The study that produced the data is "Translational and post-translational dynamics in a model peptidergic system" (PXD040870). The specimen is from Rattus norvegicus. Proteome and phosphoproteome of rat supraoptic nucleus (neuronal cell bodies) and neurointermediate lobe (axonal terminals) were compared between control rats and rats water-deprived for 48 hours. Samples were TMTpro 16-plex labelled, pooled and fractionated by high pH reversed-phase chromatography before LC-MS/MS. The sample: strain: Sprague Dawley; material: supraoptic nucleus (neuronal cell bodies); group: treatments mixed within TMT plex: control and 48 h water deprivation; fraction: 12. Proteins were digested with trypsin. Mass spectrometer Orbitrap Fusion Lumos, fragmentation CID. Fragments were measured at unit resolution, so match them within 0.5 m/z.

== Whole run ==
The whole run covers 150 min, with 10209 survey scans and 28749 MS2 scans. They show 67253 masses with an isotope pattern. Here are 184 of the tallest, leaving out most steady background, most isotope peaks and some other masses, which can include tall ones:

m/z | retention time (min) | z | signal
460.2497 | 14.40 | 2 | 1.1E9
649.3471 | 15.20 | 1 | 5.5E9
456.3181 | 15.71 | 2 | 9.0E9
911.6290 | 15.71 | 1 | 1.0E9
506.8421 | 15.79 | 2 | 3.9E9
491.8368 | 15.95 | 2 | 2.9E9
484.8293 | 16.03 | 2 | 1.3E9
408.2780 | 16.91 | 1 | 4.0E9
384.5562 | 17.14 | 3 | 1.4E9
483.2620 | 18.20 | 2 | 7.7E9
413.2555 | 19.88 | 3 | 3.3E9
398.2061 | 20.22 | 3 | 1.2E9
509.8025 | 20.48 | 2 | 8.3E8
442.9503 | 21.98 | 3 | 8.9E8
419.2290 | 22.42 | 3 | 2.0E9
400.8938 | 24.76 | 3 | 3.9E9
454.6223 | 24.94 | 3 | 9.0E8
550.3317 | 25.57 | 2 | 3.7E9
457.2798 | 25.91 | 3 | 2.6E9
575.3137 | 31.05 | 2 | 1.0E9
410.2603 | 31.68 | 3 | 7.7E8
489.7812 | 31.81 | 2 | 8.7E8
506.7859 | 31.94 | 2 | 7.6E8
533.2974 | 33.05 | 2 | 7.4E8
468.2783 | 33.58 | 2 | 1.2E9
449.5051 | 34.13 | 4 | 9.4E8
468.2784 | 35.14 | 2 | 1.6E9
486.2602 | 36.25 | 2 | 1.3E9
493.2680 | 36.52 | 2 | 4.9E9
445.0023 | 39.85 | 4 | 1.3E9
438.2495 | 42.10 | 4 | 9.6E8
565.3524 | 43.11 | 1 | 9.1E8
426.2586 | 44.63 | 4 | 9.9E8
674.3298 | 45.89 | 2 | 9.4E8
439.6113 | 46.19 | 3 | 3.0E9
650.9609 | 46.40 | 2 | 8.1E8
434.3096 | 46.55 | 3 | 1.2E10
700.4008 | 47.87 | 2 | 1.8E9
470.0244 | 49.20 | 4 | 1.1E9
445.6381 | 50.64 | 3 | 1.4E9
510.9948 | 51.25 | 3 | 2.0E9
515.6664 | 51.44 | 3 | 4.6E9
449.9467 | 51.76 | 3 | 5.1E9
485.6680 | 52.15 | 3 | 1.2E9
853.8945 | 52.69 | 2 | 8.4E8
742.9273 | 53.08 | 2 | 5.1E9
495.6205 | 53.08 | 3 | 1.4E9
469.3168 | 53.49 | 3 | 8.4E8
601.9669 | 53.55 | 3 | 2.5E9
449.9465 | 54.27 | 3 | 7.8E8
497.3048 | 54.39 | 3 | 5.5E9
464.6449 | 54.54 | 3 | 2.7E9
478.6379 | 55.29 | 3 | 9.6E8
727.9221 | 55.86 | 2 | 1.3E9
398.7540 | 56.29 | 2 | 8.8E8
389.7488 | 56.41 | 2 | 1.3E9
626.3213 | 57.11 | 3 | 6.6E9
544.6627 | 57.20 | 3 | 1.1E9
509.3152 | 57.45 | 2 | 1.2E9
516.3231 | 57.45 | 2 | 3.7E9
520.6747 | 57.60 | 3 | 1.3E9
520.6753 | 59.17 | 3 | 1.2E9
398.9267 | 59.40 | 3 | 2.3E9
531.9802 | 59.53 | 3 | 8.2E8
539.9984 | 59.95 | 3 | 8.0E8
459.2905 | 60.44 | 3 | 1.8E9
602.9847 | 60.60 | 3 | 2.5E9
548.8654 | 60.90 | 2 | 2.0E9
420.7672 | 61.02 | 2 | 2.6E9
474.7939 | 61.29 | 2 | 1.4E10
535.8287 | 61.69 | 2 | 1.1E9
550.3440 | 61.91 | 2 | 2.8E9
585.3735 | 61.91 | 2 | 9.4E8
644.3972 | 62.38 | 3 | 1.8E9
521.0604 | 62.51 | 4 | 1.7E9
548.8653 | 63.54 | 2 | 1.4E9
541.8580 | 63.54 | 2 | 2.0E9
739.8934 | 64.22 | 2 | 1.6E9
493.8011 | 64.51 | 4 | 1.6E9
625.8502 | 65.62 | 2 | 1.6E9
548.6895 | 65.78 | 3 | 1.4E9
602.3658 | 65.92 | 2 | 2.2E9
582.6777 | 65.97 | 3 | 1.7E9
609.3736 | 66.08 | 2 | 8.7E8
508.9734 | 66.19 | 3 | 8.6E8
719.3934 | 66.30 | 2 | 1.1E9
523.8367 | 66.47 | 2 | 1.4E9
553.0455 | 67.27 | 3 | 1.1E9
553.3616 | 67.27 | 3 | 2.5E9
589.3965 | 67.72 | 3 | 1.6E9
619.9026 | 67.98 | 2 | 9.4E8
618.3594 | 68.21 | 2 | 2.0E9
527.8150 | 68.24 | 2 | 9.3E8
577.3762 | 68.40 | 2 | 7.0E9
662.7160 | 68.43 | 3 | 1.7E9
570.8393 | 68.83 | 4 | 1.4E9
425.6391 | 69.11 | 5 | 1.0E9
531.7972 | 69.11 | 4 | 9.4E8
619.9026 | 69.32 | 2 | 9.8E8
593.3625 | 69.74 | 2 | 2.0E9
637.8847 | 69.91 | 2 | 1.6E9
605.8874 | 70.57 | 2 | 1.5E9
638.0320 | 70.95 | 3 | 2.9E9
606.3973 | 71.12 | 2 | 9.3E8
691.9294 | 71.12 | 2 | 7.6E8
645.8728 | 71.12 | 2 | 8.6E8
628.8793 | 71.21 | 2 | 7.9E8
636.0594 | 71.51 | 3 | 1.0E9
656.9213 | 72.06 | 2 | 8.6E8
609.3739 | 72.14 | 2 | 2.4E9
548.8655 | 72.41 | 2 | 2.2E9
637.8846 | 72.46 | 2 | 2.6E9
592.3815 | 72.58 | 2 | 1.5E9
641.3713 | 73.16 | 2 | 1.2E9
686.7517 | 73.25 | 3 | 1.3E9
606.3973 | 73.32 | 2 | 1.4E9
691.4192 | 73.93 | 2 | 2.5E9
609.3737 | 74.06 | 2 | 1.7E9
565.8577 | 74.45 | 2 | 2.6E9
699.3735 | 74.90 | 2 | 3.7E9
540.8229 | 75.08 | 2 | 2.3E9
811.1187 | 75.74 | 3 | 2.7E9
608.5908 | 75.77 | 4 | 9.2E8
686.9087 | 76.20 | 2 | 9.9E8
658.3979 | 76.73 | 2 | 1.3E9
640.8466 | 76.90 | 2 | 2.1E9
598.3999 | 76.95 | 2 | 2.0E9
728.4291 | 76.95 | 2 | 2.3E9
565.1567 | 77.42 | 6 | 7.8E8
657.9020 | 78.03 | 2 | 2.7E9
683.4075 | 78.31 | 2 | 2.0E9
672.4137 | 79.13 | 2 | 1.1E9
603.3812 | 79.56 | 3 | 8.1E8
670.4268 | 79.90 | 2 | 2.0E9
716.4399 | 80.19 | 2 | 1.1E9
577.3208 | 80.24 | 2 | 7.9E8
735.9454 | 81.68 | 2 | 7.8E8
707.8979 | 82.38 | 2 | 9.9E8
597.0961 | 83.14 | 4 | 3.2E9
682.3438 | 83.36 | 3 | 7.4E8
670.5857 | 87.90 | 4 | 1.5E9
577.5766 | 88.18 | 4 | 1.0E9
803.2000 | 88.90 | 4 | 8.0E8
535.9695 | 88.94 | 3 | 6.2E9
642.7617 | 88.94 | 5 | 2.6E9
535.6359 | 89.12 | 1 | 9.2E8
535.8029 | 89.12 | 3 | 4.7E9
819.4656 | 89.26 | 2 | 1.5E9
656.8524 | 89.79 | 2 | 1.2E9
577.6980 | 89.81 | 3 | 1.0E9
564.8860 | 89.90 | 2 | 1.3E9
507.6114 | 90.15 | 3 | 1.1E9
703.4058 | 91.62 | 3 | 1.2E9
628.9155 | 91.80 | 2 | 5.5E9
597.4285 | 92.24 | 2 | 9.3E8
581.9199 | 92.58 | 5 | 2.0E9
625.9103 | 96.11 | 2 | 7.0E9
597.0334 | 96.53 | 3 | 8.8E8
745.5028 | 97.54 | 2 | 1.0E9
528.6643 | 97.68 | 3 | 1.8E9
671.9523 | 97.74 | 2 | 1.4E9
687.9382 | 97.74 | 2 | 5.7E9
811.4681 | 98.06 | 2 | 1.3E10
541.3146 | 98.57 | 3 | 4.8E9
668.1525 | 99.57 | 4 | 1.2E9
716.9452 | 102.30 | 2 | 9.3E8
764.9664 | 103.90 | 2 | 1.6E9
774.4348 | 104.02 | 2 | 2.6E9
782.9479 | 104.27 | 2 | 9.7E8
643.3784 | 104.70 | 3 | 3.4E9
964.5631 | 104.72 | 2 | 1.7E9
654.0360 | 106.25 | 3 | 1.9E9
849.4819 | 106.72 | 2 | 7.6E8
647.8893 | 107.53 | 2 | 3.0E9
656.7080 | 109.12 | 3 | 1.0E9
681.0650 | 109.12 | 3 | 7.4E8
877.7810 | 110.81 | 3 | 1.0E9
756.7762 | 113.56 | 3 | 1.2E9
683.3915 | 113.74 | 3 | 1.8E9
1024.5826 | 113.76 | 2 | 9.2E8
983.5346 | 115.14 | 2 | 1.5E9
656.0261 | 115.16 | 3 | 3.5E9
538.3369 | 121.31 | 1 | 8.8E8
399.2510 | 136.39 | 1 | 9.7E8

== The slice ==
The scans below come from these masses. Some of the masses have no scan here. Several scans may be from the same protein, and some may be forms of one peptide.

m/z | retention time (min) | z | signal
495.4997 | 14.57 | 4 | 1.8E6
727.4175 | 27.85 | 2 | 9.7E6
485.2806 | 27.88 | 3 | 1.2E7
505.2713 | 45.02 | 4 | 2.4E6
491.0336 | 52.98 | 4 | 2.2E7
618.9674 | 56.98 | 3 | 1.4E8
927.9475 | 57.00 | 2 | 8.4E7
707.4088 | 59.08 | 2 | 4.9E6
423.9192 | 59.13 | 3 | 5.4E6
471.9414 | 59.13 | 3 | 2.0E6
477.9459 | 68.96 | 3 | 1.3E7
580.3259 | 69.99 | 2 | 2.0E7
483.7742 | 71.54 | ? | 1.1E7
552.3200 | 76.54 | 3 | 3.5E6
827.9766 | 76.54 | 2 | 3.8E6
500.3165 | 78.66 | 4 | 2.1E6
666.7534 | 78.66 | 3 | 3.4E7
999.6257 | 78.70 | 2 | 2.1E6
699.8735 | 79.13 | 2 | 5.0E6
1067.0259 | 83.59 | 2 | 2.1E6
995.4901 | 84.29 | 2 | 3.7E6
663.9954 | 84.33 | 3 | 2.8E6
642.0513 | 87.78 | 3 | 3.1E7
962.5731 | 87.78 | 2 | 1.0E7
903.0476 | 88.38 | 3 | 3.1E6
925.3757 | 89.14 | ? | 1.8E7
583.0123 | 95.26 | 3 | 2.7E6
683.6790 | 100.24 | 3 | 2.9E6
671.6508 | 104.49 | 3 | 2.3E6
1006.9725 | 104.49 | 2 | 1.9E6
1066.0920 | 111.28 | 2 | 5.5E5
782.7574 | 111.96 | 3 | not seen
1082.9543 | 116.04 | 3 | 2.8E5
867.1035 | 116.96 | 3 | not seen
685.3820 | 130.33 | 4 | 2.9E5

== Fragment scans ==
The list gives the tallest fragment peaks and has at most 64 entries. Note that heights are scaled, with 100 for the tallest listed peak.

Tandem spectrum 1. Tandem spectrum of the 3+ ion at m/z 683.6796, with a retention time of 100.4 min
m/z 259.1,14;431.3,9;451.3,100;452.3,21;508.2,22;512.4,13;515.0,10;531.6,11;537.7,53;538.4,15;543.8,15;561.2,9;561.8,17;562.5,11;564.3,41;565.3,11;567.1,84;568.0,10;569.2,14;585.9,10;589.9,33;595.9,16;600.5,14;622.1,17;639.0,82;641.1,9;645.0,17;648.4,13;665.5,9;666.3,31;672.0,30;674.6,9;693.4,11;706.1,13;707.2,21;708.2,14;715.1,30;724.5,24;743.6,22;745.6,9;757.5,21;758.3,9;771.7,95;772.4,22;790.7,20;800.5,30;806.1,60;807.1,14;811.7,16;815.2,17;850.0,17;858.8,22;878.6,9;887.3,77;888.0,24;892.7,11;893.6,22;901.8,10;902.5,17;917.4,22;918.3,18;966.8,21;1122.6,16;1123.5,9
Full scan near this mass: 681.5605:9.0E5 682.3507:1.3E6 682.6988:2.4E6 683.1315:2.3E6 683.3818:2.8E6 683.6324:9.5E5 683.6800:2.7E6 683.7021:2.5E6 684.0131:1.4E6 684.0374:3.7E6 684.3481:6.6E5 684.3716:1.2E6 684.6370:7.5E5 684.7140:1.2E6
Ions assigned: y1 at 451.3; y2 at 564.3; y3 at 693.4; y8^2+ at 567.1; y10^2+ at 672.0; y11^2+ at 745.6; y14^2+ at 887.3; b6 at 707.2; b8 at 917.4; b11^2+ at 585.9; b14^2+ at 743.6; b2-H2O at 259.1; y1 13C at 452.3; y2 13C at 565.3
Proposed sequence: [+42.0106]-SM[+15.9949]PDAM[+15.9949]PLPGVGEELK[+304.2071] (prob. 0.70)

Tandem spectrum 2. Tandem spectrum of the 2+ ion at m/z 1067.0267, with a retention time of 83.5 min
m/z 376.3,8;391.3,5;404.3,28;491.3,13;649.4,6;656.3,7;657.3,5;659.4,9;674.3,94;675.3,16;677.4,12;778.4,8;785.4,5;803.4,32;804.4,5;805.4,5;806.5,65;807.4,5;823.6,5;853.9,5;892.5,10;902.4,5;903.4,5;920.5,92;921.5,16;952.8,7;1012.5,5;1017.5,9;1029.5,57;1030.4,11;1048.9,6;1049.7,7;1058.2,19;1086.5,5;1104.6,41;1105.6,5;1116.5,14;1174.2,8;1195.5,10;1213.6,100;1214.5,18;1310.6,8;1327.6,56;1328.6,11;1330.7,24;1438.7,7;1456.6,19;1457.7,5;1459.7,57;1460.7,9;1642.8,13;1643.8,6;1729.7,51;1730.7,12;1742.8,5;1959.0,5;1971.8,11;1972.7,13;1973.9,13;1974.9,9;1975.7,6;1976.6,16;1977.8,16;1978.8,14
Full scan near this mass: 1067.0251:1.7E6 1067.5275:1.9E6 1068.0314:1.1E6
Ions assigned: y3 at 391.3; y6 at 674.3; y7 at 803.4; y9 at 1029.5; y10 at 1116.5; y11 at 1213.6; y12 at 1327.6; y13 at 1456.6; y14 at 1642.8; y15 at 1729.7; b1 at 404.3; b2 at 491.3; b3 at 677.4; b4 at 806.5; b5 at 920.5; b6 at 1017.5; b7 at 1104.6; b9 at 1330.7; b10 at 1459.7; b12 at 1643.8; b13 at 1742.8; b15 at 1959.0; y6-H2O at 656.3; y7-H2O at 785.4; y9-NH3 at 1012.5; y11-H2O at 1195.5; y12-NH3 at 1310.6; y13-H2O at 1438.7; b3-H2O at 659.4; b5-H2O at 902.4; b7-H2O at 1086.5; a1 at 376.3; a3 at 649.4; a4 at 778.4; a5 at 892.5; precursor-H2O^2+ at 1058.2; y6 13C at 675.3; y7 13C at 804.4; b4 13C at 807.4; b5 13C at 921.5; y9 13C at 1030.4; b7 13C at 1105.6; y11 13C at 1214.5; y12 13C at 1328.6; y13 13C at 1457.7; b10 13C at 1460.7; y15 13C at 1730.7
Proposed sequence: [+304.2071]-VSWENPSPEEPSVSER (prob. 0.99)

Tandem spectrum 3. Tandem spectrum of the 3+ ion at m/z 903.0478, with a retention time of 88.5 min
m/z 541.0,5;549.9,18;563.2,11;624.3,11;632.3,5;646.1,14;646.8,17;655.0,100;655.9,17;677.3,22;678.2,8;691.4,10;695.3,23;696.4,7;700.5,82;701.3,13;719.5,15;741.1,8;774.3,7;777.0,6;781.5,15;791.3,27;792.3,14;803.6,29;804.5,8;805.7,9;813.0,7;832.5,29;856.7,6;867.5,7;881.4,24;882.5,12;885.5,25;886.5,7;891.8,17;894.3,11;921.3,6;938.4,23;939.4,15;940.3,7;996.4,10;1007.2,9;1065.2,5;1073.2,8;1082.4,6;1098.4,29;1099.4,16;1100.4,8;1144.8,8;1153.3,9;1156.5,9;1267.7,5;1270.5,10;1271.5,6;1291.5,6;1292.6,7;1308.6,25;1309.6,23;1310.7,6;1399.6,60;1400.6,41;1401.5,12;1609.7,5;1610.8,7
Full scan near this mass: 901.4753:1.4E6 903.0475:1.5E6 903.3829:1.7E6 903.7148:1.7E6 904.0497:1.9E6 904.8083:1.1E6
Ions assigned: y4 at 563.2; y5 at 677.3; y6 at 791.3; y7 at 938.4; y8 at 1098.4; y8^2+ at 549.9; y10 at 1308.6; y10^2+ at 655.0; y11^2+ at 719.5; b3 at 624.3; b4 at 695.3; b6 at 881.4; b7 at 996.4; b8 at 1156.5; b9 at 1270.5; b10 at 1399.6; b10^2+ at 700.5; b12 at 1609.7; b12^2+ at 805.7; b13^2+ at 885.5; b16^2+ at 1073.2; b17^2+ at 1153.3; y6-NH3 at 774.3; y7-NH3 at 921.3; y10-NH3 at 1291.5; b10-H2O^2+ at 691.4; y16^2+ or b15-H2O^2+ at 1007.2; y5 13C at 678.2; b4 13C at 696.4; y6 13C at 792.3; b6 13C at 882.5; y7 13C at 939.4; y8 13C at 1099.4; b9 13C at 1271.5; y10 13C at 1309.6; b10 13C at 1400.6
Proposed sequence: [+304.2071]-DGFAGEDC[+57.0215]NEPLC[+57.0215]FNNC[+57.0215]NNR (prob. 0.99)

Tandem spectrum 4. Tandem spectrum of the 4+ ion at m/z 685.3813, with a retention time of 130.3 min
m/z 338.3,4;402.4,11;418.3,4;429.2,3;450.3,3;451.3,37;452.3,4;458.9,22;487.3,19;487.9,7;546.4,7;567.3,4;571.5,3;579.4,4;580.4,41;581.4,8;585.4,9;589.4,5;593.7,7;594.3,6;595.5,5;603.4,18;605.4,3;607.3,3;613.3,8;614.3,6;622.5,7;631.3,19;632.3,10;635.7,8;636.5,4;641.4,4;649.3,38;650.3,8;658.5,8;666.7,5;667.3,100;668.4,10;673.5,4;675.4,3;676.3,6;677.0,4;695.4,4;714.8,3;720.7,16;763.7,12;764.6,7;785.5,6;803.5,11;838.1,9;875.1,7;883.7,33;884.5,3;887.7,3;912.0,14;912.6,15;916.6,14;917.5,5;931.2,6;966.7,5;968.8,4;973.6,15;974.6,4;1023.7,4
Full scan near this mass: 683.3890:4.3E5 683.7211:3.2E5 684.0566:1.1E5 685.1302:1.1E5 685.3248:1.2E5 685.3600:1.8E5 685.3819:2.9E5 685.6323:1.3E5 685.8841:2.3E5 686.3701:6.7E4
Ions assigned: y1 at 451.3; y2 at 580.4; y12^2+ at 883.7; y13^2+ at 912.0; b1 at 418.3; b2 at 546.4; b3 at 675.4; b4 at 803.5; b4^2+ at 402.4; b5 at 916.6; b5^2+ at 458.9; b6 at 973.6; b6^2+ at 487.3; b8^2+ at 585.4; b12^2+ at 838.1; y1 13C at 452.3; y2 13C at 581.4; b5 13C at 917.5; b6 13C at 974.6
Proposed sequence: [+304.2071]-LQEQLGPVTQEFWANLEK[+304.2071] (prob. 0.99)

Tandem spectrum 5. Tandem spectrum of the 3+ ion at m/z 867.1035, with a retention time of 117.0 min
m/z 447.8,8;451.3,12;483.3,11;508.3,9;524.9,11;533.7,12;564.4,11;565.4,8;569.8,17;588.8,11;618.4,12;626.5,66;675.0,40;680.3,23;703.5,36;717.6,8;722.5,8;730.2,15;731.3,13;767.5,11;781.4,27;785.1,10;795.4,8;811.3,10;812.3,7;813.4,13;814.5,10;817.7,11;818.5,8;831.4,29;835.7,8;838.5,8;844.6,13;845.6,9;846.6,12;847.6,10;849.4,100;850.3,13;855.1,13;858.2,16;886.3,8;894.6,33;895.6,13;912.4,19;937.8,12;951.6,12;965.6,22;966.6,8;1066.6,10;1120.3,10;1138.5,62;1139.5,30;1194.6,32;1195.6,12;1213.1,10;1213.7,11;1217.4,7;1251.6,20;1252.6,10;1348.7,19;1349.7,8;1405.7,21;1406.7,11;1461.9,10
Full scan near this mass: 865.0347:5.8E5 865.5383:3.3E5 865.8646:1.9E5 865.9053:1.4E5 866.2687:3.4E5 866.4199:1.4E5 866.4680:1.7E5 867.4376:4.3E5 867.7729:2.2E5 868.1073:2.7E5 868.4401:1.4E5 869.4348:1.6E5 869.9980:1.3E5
Ions assigned: y3 at 508.3; y5 at 680.3; y6 at 811.3; y7 at 912.4; y9 at 1138.5; y9^2+ at 569.8; y10^2+ at 626.5; y12 at 1405.7; y12^2+ at 703.5; y13^2+ at 767.5; b3 at 618.4; b4 at 781.4; b5 at 894.6; b6 at 965.6; b7 at 1066.6; b8 at 1194.6; b11 at 1461.9; b18^2+ at 1120.3; b19^2+ at 1213.1; b11-H2O^2+ at 722.5; b14-H2O^2+ at 886.3; b15-H2O^2+ at 951.6; y11^2+ or b10^2+ at 675.0; b13^2+ or y15-H2O^2+ at 844.6; b9 or y10 at 1251.6; y11 or b10 at 1348.7; b5 13C at 895.6; b6 13C at 966.6; y9 13C at 1139.5; b8 13C at 1195.6; y12 13C at 1406.7
Proposed sequence: [+304.2071]-QNAYIATQGPLPETMGDFWR (prob. 0.99)

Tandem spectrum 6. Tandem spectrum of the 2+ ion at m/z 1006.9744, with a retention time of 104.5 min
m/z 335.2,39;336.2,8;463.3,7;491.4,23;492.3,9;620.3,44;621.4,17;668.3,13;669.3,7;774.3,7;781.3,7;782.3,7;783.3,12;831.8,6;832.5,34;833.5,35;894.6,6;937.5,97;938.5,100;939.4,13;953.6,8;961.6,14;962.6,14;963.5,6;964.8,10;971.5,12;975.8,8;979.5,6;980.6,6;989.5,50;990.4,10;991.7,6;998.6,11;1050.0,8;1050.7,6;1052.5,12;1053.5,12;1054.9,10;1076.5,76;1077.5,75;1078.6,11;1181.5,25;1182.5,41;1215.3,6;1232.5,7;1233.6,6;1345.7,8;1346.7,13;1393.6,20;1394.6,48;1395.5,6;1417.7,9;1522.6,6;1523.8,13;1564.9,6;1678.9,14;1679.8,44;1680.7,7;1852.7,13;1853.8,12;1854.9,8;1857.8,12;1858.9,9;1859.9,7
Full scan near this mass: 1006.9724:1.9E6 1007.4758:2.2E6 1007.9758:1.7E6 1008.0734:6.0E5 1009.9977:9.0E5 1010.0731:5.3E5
Ions assigned: y2 at 335.2; y5 at 668.3; y6 at 781.3; y8 at 937.5; y9 at 1052.5; y10 at 1181.5; y12 at 1393.6; y13 at 1522.6; b1 at 491.4; b2 at 620.3; b4 at 832.5; b5 at 961.6; b6 at 1076.5; b8 at 1232.5; b9 at 1345.7; b12 at 1678.9; a1 at 463.3; b1 13C at 492.3; b2 13C at 621.4; y5 13C at 669.3; b8 13C at 1233.6
Proposed sequence: [+304.2071]-WEPDEN[+0.9840]GVIAFDC[+57.0215]R (prob. 0.99)

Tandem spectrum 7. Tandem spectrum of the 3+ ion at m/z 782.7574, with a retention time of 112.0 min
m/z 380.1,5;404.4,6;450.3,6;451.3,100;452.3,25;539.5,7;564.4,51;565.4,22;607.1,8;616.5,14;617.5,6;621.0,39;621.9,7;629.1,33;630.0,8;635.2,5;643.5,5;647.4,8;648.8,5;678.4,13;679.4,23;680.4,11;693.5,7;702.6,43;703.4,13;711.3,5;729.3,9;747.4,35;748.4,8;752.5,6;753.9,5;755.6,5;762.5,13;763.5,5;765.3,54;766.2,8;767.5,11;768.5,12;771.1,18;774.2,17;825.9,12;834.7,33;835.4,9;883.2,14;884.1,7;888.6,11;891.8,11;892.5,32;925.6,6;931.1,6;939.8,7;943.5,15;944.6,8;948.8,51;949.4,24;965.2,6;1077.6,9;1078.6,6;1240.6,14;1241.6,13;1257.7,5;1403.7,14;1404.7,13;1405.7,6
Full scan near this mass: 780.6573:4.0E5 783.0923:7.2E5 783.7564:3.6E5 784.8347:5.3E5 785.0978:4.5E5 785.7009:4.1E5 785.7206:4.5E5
Ions assigned: y1 at 451.3; y2 at 564.4; y3 at 679.4; y5 at 943.5; y7^2+ at 635.2; b1 at 404.4; b3 at 616.5; b4 at 747.4; b7 at 1077.6; b7^2+ at 539.5; b8 at 1240.6; b8^2+ at 621.0; b9 at 1403.7; b9^2+ at 702.6; b11^2+ at 834.7; b12^2+ at 891.8; b13^2+ at 948.8; y4-H2O at 762.5; y5-H2O at 925.6; b12-H2O^2+ at 883.2; b11-H2O^2+ or b11-NH3^2+ at 825.9; y1 13C at 452.3; y2 13C at 565.4; b3 13C at 617.5; y3 13C at 680.4; b4 13C at 748.4; b7 13C at 1078.6; b8 13C at 1241.6; b9 13C at 1404.7
Proposed sequence: [+304.2071]-VLVMTNDYYYTDIK[+304.2071] (prob. 0.99)

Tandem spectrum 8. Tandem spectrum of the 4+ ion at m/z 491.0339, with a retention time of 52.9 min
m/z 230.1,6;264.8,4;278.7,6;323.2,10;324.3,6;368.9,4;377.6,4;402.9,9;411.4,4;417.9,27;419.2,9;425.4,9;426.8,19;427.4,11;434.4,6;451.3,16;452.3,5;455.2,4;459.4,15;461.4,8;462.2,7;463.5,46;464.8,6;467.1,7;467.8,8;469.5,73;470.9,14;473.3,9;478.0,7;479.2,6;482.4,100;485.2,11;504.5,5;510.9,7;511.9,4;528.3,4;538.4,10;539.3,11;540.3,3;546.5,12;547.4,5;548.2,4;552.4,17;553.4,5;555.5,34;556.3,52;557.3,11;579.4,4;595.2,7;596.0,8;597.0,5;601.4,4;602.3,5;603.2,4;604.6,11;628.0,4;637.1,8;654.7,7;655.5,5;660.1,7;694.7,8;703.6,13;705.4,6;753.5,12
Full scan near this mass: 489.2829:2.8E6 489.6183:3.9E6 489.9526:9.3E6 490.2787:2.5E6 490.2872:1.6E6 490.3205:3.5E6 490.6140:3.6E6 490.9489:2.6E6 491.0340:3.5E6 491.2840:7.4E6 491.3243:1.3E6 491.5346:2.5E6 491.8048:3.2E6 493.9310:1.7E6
Ions assigned: y1 at 451.3; y2 at 552.4; y4^2+ at 426.8; y7^2+ at 604.6; y9^2+ at 703.6; y9^3+ at 469.5; b2 at 556.3; b7^2+ at 555.5; b9^3+ at 470.9; b5-H2O^2+ at 425.4; b7-H2O^2+ at 546.5; a2 at 528.3; y1 13C at 452.3; y2 13C at 553.4; b2 13C at 557.3
Proposed sequence: [+304.2071]-NHPTLIEYHTK[+304.2071] (prob. 0.99)

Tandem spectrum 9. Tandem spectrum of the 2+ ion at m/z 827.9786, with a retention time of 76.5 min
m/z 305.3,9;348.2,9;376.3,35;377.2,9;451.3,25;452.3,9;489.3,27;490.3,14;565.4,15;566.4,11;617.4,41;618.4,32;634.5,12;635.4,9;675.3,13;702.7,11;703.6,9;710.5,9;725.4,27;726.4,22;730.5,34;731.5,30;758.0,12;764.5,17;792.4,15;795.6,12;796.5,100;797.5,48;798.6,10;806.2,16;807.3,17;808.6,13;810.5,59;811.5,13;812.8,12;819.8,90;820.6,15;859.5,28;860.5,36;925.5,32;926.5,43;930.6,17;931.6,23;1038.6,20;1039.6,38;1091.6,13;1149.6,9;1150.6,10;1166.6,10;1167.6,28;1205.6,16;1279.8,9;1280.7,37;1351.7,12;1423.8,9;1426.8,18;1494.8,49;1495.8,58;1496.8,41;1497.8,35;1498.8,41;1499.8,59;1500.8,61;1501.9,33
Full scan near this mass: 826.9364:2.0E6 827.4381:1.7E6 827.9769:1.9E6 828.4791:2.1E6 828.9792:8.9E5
Ions assigned: y1 at 451.3; y2 at 565.4; y3 at 725.4; y4 at 796.5; y5 at 925.5; y6 at 1038.6; y7 at 1166.6; y8 at 1279.8; b1 at 376.3; b2 at 489.3; b3 at 617.4; b4 at 730.5; b5 at 859.5; b6 at 930.6; y7-NH3 at 1149.6; a1 at 348.2; b1 13C at 377.2; y1 13C at 452.3; y4 13C at 797.5
Proposed sequence: [+304.2071]-ALQIEAC[+57.0215]NK[+304.2071] (prob. 0.99)

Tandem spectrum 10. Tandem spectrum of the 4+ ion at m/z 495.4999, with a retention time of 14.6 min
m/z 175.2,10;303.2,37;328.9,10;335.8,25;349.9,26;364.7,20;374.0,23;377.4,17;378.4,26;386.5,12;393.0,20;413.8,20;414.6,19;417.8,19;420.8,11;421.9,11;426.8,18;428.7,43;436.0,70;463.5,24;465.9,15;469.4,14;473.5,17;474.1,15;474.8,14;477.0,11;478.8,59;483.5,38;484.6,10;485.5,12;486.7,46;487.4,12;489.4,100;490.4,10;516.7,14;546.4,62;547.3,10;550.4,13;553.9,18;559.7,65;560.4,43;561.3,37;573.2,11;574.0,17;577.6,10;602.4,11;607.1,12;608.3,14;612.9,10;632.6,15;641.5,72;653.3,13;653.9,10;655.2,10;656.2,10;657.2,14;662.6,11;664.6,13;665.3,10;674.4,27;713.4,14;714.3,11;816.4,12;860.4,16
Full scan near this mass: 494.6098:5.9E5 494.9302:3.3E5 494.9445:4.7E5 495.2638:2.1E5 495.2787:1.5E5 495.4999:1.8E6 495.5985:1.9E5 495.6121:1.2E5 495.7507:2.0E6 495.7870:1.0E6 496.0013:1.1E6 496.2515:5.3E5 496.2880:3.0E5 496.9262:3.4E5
Ions assigned: y1 at 175.2; y2 at 303.2; y4 at 489.4; y5 at 546.4; y6 at 674.4; y8 at 860.4; y11^2+ at 577.6; y12^2+ at 612.9; y13^2+ at 641.5; b4^2+ at 349.9; b5^2+ at 378.4; b6^2+ at 413.8; b7^2+ at 463.5; b9^2+ at 560.4; b11^3+ at 436.0; b12^3+ at 478.8; y5 13C at 547.3
Proposed sequence: [+304.2071]-GQAHGAVGHGEQGGEQR (prob. 0.99)

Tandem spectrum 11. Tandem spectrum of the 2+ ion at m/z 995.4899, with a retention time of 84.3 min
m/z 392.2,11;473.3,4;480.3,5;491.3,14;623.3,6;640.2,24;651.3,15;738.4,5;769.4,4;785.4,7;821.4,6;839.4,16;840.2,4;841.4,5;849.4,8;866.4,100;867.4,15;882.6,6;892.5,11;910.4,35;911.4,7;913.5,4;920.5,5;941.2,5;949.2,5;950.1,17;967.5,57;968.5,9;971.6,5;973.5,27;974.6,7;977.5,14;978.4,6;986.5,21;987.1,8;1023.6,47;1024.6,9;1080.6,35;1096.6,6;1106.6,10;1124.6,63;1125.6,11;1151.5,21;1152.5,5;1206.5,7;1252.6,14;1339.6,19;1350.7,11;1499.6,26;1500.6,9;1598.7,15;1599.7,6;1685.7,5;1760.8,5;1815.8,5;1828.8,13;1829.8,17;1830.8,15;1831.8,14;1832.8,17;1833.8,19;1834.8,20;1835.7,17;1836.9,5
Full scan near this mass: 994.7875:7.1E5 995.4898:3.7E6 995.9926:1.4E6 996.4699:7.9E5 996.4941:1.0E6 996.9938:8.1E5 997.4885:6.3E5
Ions assigned: y4 at 480.3; y5 at 640.2; y6 at 769.4; y7 at 866.4; y8 at 967.5; y9 at 1080.6; y10 at 1151.5; y11 at 1252.6; y12 at 1339.6; y13 at 1499.6; y14 at 1598.7; b1 at 392.2; b2 at 491.3; b3 at 651.3; b4 at 738.4; b5 at 839.4; b6 at 910.4; b7 at 1023.6; b8 at 1124.6; b10 at 1350.7; b14 at 1815.8; y7-NH3 at 849.4; b2-H2O at 473.3; b5-H2O at 821.4; b6-H2O at 892.5; b8-H2O at 1106.6; a6 at 882.6; a8 at 1096.6; precursor-H2O^2+ at 986.5; b5 13C at 840.2; y7 13C at 867.4; b6 13C at 911.4; y8 13C at 968.5; b7 13C at 1024.6; b8 13C at 1125.6; y10 13C at 1152.5; y13 13C at 1500.6; y14 13C at 1599.7
Proposed sequence: [+304.2071]-SVC[+57.0215]STALTPEC[+57.0215]TFGR (prob. 0.99)

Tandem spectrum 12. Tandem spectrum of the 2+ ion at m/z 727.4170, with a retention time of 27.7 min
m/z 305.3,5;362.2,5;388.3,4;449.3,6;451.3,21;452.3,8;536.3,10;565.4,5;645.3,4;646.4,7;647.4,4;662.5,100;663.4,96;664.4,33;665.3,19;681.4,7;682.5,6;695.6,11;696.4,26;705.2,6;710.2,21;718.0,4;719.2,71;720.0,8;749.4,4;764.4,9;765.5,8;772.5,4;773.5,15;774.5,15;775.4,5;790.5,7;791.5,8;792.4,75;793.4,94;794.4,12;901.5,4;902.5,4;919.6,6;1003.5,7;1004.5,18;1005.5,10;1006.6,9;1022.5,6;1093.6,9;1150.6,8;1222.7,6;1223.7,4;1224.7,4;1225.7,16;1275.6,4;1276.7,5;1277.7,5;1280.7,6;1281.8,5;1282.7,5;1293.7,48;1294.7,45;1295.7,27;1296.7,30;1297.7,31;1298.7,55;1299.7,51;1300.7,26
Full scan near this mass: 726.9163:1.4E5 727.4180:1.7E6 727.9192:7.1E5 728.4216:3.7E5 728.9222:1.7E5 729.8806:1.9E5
Ions assigned: y1 at 451.3; y2 at 565.4; y3 at 662.5; y4 at 790.5; b1 at 362.2; b2 at 449.3; b3 at 536.3; b5 at 792.4; b7 at 1003.5; y3-NH3 at 645.3; y4-H2O at 772.5; y4-NH3 at 773.5; y5-NH3 at 901.5; b4-H2O at 646.4; a5 at 764.4; precursor-NH3^2+ at 719.2; y1 13C at 452.3
Proposed sequence: [+304.2071]-GSSQQPNK[+304.2071] (prob. 0.99)

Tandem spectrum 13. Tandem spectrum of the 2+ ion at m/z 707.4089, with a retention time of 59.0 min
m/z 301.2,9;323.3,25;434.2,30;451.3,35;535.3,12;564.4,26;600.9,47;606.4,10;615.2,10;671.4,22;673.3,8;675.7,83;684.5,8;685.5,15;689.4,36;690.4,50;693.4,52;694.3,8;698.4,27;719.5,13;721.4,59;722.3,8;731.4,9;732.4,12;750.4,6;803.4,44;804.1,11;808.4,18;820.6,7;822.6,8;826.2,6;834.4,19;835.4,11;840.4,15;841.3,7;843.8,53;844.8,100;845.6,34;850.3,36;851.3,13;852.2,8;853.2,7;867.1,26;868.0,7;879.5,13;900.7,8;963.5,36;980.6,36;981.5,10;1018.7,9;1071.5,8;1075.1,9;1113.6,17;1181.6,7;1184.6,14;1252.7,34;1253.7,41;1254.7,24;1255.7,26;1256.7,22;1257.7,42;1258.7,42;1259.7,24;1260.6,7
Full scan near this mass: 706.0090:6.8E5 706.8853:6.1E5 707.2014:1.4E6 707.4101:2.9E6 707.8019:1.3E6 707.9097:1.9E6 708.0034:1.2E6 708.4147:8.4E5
Ions assigned: y1 at 451.3; y2 at 564.4; y3 at 693.4; y4 at 808.4; y5 at 879.5; y6 at 980.6; b1 at 434.2; b2 at 535.3; b3 at 606.4; b4 at 721.4; b5 at 850.3; b6 at 963.5; precursor-H2O^2+ at 698.4; y3 13C at 694.3; b4 13C at 722.3; b5 13C at 851.3; y6 13C at 981.5
Proposed sequence: [+304.2071]-ETADELK[+304.2071] (prob. 0.99)

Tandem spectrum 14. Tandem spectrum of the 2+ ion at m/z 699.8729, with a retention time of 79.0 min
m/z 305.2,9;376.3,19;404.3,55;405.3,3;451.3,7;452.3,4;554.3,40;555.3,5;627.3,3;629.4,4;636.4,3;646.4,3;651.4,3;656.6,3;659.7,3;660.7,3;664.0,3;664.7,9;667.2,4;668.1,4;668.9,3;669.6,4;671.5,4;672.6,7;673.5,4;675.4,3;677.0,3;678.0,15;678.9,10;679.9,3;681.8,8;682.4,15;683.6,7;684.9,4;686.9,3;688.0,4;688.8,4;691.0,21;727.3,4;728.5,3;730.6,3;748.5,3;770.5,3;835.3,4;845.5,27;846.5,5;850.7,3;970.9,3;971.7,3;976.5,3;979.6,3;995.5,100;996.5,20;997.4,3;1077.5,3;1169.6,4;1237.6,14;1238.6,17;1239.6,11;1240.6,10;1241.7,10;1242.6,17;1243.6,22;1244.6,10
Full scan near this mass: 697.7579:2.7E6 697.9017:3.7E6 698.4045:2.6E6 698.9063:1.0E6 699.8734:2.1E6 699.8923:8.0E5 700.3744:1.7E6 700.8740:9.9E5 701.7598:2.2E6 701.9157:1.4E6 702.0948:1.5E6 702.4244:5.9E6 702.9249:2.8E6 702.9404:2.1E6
Ions assigned: y4 at 554.3; y6 at 770.5; y8 at 995.5; b1 at 404.3; b3 at 629.4; b4 at 730.6; b5 at 845.5; b6 at 976.5; b7 at 1077.5; y2-NH3 at 305.2; y5-H2O at 651.4; a1 at 376.3; precursor-H2O^2+ at 691.0; y4 13C at 555.3; b5 13C at 846.5; y8 13C at 996.5
Proposed sequence: [+304.2071]-VPQTDMTFR (prob. 0.98)

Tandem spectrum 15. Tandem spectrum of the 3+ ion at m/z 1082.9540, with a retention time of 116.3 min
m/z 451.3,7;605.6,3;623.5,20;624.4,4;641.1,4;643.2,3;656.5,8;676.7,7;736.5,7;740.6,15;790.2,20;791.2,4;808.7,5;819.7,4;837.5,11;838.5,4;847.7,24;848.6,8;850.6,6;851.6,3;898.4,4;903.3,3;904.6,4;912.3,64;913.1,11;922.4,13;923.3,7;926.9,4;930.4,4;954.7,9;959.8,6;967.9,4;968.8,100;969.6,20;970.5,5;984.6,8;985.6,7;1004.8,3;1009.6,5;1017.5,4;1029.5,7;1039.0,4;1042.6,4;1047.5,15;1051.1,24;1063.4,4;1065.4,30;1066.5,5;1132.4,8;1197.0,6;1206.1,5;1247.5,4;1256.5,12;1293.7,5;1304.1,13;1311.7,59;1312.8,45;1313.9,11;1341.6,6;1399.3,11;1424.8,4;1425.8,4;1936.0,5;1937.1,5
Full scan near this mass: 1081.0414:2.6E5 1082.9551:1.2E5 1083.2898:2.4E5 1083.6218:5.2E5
Ions assigned: y1 at 451.3; y3 at 623.5; y4 at 736.5; y5 at 837.5; y6 at 984.6; y9 at 1311.7; y9^2+ at 656.5; y10 at 1424.8; b2 at 850.6; b6^2+ at 641.1; b7^2+ at 676.7; b8^2+ at 740.6; b9^2+ at 790.2; b10^2+ at 847.7; b11^2+ at 912.3; b12 at 1936.0; b12^2+ at 968.8; b15^2+ at 1132.4; b17^2+ at 1256.5; b19^2+ at 1341.6; y9-H2O at 1293.7; b12-H2O^2+ at 959.8; b18-H2O^2+ at 1304.1; y3 13C at 624.4; y5 13C at 838.5; b2 13C at 851.6; y10 13C at 1425.8; b12 13C at 1937.1
Proposed sequence: [+304.2071]-LK[+304.2071]PYVAAQVDELPETFTLGDK[+304.2071] (prob. 0.99)

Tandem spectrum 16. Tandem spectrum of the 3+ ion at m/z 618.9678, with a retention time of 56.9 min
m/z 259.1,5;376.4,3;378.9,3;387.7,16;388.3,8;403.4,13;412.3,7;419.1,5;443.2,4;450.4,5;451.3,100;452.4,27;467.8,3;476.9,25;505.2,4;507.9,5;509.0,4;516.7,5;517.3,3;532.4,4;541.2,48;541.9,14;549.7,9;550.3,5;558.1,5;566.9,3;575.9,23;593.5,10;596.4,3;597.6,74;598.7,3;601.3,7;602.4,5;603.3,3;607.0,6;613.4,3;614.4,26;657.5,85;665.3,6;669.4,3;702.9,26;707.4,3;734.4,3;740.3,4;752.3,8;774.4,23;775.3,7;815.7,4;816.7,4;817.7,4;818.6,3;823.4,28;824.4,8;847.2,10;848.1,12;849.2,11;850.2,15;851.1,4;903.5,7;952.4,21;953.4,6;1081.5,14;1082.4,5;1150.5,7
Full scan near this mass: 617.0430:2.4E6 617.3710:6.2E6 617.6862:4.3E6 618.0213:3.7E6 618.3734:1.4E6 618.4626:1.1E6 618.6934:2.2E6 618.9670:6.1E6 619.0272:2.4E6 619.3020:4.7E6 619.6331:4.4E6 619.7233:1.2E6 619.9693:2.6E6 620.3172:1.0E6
Ions assigned: y1 at 451.3; y2 at 614.4; y3 at 774.4; y3^2+ at 387.7; y4 at 903.5; y5^2+ at 516.7; y9^2+ at 740.3; b1 at 376.4; b3 at 665.3; b4 at 752.3; b5 at 823.4; b5^2+ at 412.3; b6 at 952.4; b6^2+ at 476.9; b7 at 1081.5; b7^2+ at 541.2; b9^2+ at 702.9; b4-H2O at 734.4; b5-H2O^2+ at 403.4; y1 13C at 452.4; y3 13C at 775.3; b5 13C at 824.4; b6 13C at 953.4; b7 13C at 1082.4
Proposed sequence: [+304.2071]-AEC[+57.0215]SAEEC[+57.0215]YK[+304.2071] (prob. 0.99)

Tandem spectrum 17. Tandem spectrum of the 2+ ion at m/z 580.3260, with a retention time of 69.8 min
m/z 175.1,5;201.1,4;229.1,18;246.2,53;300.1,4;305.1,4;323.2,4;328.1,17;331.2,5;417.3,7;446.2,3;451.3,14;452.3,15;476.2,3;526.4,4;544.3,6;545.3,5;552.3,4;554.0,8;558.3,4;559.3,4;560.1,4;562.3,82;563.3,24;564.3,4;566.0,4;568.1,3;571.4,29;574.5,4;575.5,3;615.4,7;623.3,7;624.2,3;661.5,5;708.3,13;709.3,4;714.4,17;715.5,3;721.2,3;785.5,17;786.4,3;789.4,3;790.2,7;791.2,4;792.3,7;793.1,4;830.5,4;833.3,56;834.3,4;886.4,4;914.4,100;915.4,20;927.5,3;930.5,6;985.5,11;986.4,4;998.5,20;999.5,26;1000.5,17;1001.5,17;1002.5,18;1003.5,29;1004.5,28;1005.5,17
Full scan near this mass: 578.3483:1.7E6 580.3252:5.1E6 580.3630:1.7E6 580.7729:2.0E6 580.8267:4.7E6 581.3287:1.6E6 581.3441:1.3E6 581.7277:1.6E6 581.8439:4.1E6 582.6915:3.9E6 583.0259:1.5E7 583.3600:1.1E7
Ions assigned: y1 at 175.1; y2 at 246.2; y4 at 446.2; y6 at 708.3; b1 at 452.3; b2 at 615.4; b3 at 714.4; b4 at 785.5; b5 at 914.4; b6 at 985.5; y2-NH3 at 229.1; precursor-H2O^2+ at 571.4; y6 13C at 709.3; b3 13C at 715.5; b4 13C at 786.4; b5 13C at 915.4; b6 13C at 986.4
Proposed sequence: [+304.2071]-FYVAEAR (prob. 0.99)

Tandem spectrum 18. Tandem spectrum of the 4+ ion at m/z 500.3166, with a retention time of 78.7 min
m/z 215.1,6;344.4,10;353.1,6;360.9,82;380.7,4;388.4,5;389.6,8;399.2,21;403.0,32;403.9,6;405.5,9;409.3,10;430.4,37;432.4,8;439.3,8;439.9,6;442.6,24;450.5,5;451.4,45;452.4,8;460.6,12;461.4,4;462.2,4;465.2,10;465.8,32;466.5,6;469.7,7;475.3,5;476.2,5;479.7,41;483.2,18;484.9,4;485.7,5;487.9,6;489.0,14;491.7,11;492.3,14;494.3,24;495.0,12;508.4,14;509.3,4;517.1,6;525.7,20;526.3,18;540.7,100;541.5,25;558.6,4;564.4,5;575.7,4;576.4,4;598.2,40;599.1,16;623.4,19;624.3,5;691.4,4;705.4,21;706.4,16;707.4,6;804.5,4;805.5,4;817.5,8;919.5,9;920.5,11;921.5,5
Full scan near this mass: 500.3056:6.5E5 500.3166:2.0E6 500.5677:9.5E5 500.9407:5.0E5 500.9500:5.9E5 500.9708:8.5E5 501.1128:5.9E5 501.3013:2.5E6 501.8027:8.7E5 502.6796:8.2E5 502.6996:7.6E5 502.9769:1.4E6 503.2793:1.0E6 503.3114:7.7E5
Ions assigned: y1 at 451.4; y2^2+ at 442.6; y5^2+ at 598.2; y5^3+ at 399.2; b2 at 475.3; b3 at 576.4; b4 at 705.4; b5 at 804.5; b5^2+ at 403.0; b6 at 919.5; b6^2+ at 460.6; y4^2+ or y9-H2O^3+ at 540.7; y1 13C at 452.4
Proposed sequence: [+304.2071]-GLTEVDPVK[+304.2071]K[+304.2071] (prob. 0.99)

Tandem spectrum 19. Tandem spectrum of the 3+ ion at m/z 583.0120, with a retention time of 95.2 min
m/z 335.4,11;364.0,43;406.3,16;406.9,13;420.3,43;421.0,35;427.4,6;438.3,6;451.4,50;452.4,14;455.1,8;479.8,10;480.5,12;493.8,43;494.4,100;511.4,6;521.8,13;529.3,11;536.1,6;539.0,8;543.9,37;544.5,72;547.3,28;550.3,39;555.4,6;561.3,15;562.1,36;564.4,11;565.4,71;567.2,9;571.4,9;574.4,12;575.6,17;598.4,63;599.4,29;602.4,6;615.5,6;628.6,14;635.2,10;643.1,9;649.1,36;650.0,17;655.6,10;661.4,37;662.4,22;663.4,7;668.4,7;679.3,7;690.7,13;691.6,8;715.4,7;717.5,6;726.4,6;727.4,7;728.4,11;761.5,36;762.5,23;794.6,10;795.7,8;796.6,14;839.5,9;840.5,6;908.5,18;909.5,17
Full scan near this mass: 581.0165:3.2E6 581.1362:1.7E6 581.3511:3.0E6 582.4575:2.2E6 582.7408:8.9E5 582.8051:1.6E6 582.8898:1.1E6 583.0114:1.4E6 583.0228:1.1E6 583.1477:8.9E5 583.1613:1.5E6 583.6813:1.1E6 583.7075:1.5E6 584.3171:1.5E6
Ions assigned: y1 at 451.4; y2 at 598.4; y3 at 761.5; y4 at 908.5; y4^2+ at 455.1; y5^2+ at 511.4; b3^2+ at 335.4; b4 at 726.4; b4^2+ at 364.0; b5 at 839.5; b5^2+ at 420.3; b6^2+ at 493.8; b7^2+ at 575.6; b8^2+ at 649.1; y1 13C at 452.4; y2 13C at 599.4; y3 13C at 762.5
Proposed sequence: [+304.2071]-HNLGIFYFK[+304.2071] (prob. 0.99)

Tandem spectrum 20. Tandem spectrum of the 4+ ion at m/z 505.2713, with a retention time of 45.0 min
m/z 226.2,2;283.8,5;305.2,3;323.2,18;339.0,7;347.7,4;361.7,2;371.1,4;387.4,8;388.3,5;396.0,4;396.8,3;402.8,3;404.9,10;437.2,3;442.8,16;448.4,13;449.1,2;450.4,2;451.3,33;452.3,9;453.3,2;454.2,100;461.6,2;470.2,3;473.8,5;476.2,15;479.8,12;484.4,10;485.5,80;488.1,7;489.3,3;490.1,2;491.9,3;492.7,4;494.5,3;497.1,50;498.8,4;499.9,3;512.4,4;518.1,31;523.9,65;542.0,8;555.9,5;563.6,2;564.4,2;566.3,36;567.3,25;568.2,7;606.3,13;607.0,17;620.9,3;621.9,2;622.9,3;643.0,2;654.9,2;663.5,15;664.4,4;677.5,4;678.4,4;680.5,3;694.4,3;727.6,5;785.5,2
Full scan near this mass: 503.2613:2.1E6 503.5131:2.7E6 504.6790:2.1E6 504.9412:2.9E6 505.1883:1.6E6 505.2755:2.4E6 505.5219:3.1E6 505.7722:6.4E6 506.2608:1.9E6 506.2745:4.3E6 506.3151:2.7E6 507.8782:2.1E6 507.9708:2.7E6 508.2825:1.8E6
Ions assigned: none
Proposed sequence: not identified

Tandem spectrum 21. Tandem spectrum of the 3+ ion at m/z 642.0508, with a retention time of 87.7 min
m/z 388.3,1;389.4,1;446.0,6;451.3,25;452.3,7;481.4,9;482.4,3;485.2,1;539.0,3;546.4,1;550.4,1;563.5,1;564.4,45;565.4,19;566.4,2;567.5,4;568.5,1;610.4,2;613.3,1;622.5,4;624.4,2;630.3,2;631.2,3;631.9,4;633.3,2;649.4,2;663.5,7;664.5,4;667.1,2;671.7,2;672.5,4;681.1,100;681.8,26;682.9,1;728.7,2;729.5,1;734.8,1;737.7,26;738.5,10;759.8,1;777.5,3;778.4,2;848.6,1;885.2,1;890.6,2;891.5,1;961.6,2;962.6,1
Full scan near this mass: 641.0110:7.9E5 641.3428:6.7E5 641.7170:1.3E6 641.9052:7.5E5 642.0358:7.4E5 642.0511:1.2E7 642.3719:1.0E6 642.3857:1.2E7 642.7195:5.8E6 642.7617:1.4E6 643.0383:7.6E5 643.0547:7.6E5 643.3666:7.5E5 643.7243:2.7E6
Ions assigned: y1 at 451.3; y2 at 564.4; y3 at 663.5; b4 at 649.4; b5 at 777.5; b6 at 890.6; b6^2+ at 446.0; b7 at 961.6; b7^2+ at 481.4; b8^2+ at 539.0; b9^2+ at 567.5; b11^2+ at 681.1; b12^2+ at 737.7; b10-H2O^2+ at 622.5; y1 13C at 452.3; y2 13C at 565.4; y3 13C at 664.5; b5 13C at 778.4; b6 13C at 891.5; b7 13C at 962.6
Proposed sequence: [+304.2071]-SSAVQLADGQVLK[+304.2071] (prob. 0.99)

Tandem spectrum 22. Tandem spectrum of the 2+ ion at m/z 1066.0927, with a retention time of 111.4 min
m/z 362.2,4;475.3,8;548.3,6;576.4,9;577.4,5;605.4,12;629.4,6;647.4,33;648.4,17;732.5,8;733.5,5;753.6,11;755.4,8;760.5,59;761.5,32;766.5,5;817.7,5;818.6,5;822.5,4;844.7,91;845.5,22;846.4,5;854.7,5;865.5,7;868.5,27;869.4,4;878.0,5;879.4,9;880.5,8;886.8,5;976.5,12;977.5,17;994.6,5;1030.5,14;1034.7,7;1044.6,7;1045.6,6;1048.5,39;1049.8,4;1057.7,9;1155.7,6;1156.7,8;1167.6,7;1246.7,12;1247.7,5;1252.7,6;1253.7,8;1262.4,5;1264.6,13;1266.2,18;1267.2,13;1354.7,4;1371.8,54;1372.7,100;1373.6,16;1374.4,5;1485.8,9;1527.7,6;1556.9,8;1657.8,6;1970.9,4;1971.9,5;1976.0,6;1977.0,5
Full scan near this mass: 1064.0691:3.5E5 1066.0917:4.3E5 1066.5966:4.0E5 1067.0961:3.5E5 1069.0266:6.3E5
Ions assigned: y7 at 879.4; y8 at 976.5; y12 at 1371.8; b1 at 362.2; b2 at 475.3; b3 at 576.4; b4 at 647.4; b5 at 760.5; b9 at 1155.7; b10 at 1252.7; y12-NH3 at 1354.7; b4-H2O at 629.4; a3 at 548.3; a5 at 732.5; b4 13C at 648.4; b5 13C at 761.5
Proposed sequence: [+304.2071]-GLTAIPANLPETMTEIR (prob. 0.90)

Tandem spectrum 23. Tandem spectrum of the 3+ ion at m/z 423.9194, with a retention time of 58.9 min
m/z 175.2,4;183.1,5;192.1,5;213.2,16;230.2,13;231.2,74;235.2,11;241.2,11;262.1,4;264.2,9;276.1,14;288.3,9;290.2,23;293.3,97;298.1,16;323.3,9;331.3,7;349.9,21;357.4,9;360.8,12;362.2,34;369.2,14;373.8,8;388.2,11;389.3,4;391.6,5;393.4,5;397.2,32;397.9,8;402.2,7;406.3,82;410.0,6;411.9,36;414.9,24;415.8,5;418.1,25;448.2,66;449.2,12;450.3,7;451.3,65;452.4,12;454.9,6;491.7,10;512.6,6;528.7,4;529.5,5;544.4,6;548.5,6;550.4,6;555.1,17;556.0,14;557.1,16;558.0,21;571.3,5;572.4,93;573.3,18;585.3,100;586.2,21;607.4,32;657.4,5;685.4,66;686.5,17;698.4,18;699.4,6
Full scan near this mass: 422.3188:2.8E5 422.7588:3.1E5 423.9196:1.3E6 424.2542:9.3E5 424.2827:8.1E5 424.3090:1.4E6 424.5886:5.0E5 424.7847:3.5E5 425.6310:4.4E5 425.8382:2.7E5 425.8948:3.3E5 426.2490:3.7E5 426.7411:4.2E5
Ions assigned: y1 at 175.2; y2 at 288.3; y3 at 448.2; y4 at 585.3; y4^2+ at 293.3; y5 at 698.4; y5^2+ at 349.9; y6^2+ at 406.3; y7^2+ at 454.9; b1 at 362.2; b3 at 572.4; b4 at 685.4; b5^2+ at 411.9; b6^2+ at 491.7; b7^2+ at 548.5; a3 at 544.4; precursor-H2O^3+ at 418.1; y3 13C at 449.2; b3 13C at 573.3; y4 13C at 586.2; b4 13C at 686.5; y5 13C at 699.4
Proposed sequence: [+304.2071]-GPLLHC[+57.0215]LR (prob. 0.99)

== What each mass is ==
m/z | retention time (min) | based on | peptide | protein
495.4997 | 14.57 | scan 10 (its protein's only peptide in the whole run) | [+304.2071]-GQAHGAVGHGEQGGEQR | Naa10 (rests on one peptide)
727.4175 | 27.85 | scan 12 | [+304.2071]-GSSQQPNK[+304.2071] | Dgkb
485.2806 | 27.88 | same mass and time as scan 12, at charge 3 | [+304.2071]-GSSQQPNK[+304.2071] | Dgkb
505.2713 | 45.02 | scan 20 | not assigned | -
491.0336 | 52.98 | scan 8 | [+304.2071]-NHPTLIEYHTK[+304.2071] | Apoa1
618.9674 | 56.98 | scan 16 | [+304.2071]-AEC[+57.0215]SAEEC[+57.0215]YK[+304.2071] | Me1
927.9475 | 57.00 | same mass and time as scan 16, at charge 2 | [+304.2071]-AEC[+57.0215]SAEEC[+57.0215]YK[+304.2071] | Me1
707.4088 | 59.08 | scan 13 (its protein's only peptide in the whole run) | [+304.2071]-ETADELK[+304.2071] | Map3k4 (rests on one peptide)
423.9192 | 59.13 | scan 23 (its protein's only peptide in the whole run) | [+304.2071]-GPLLHC[+57.0215]LR | Slc27a3 (rests on one peptide)
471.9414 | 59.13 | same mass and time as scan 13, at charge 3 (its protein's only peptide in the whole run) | [+304.2071]-ETADELK[+304.2071] | Map3k4 (rests on one peptide)
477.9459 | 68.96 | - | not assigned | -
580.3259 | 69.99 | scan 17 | [+304.2071]-FYVAEAR | Dgkq
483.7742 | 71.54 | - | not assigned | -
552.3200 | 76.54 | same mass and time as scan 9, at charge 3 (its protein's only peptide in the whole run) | [+304.2071]-ALQIEAC[+57.0215]NK[+304.2071] | Reck (rests on one peptide)
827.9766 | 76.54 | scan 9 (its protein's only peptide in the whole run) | [+304.2071]-ALQIEAC[+57.0215]NK[+304.2071] | Reck (rests on one peptide)
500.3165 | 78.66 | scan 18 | [+304.2071]-GLTEVDPVK[+304.2071]K[+304.2071] | Elp1
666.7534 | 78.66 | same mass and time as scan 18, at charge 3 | [+304.2071]-GLTEVDPVK[+304.2071]K[+304.2071] | Elp1
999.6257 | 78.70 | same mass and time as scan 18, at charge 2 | [+304.2071]-GLTEVDPVK[+304.2071]K[+304.2071] | Elp1
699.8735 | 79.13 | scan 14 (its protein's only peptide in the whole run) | [+304.2071]-VPQTDMTFR | Apob (rests on one peptide)
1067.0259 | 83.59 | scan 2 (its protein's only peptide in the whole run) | [+304.2071]-VSWENPSPEEPSVSER | Plekho2 (rests on one peptide)
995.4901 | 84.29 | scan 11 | [+304.2071]-SVC[+57.0215]STALTPEC[+57.0215]TFGR | Dgkq
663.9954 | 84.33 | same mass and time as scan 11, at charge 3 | [+304.2071]-SVC[+57.0215]STALTPEC[+57.0215]TFGR | Dgkq
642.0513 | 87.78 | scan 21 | [+304.2071]-SSAVQLADGQVLK[+304.2071] | Elp1
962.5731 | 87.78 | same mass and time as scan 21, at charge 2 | [+304.2071]-SSAVQLADGQVLK[+304.2071] | Elp1
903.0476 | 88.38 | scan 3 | [+304.2071]-DGFAGEDC[+57.0215]NEPLC[+57.0215]FNNC[+57.0215]NNR | Tnc
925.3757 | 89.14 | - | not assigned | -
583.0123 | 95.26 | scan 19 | [+304.2071]-HNLGIFYFK[+304.2071] | Cnot10
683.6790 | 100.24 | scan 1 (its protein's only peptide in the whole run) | [+42.0106]-SM[+15.9949]PDAM[+15.9949]PLPGVGEELK[+304.2071] (uncertain) | Ahcyl1, if the peptide is right (rests on one peptide)
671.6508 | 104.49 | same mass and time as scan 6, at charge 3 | [+304.2071]-WEPDEN[+0.9840]GVIAFDC[+57.0215]R | Cacna2d3
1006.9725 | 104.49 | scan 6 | [+304.2071]-WEPDEN[+0.9840]GVIAFDC[+57.0215]R | Cacna2d3
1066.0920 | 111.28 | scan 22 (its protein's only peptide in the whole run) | [+304.2071]-GLTAIPANLPETMTEIR | Slit1 (rests on one peptide)
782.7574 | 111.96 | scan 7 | [+304.2071]-VLVMTNDYYYTDIK[+304.2071] | Cacna2d3
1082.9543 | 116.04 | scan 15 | [+304.2071]-LK[+304.2071]PYVAAQVDELPETFTLGDK[+304.2071] | Ptprf
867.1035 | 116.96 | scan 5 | [+304.2071]-QNAYIATQGPLPETMGDFWR | Ptprf
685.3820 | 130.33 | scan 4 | [+304.2071]-LQEQLGPVTQEFWANLEK[+304.2071] | Apoa1

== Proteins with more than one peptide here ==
- Scans 4 and 8: 2 peptides of Apolipoprotein A-I (Apoa1, P04639). These scans cover residues 83-100 and 202-212 of its 259 residues.
- Scans 5 and 15: 2 peptides of Receptor-type tyrosine-protein phosphatase F (Ptprf, Q64604). These scans cover residues 1174-1194 and 1408-1427 of its 1898 residues.
- Scans 6 and 7: 2 peptides of Voltage-dependent calcium channel subunit alpha-2/delta-3 (Cacna2d3, Q8CFG5). These scans cover residues 229-242 and 591-604 of its 1085 residues.
- Scans 11 and 17: 2 peptides of Diacylglycerol kinase theta (Dgkq, D3ZEY4). These scans cover residues 218-232 and 482-488 of its 937 residues.
- Scans 18 and 21: 2 peptides of Elongator complex protein 1 (Elp1, Q8VHU4). These scans cover residues 40-49 and 567-579 of its 1331 residues.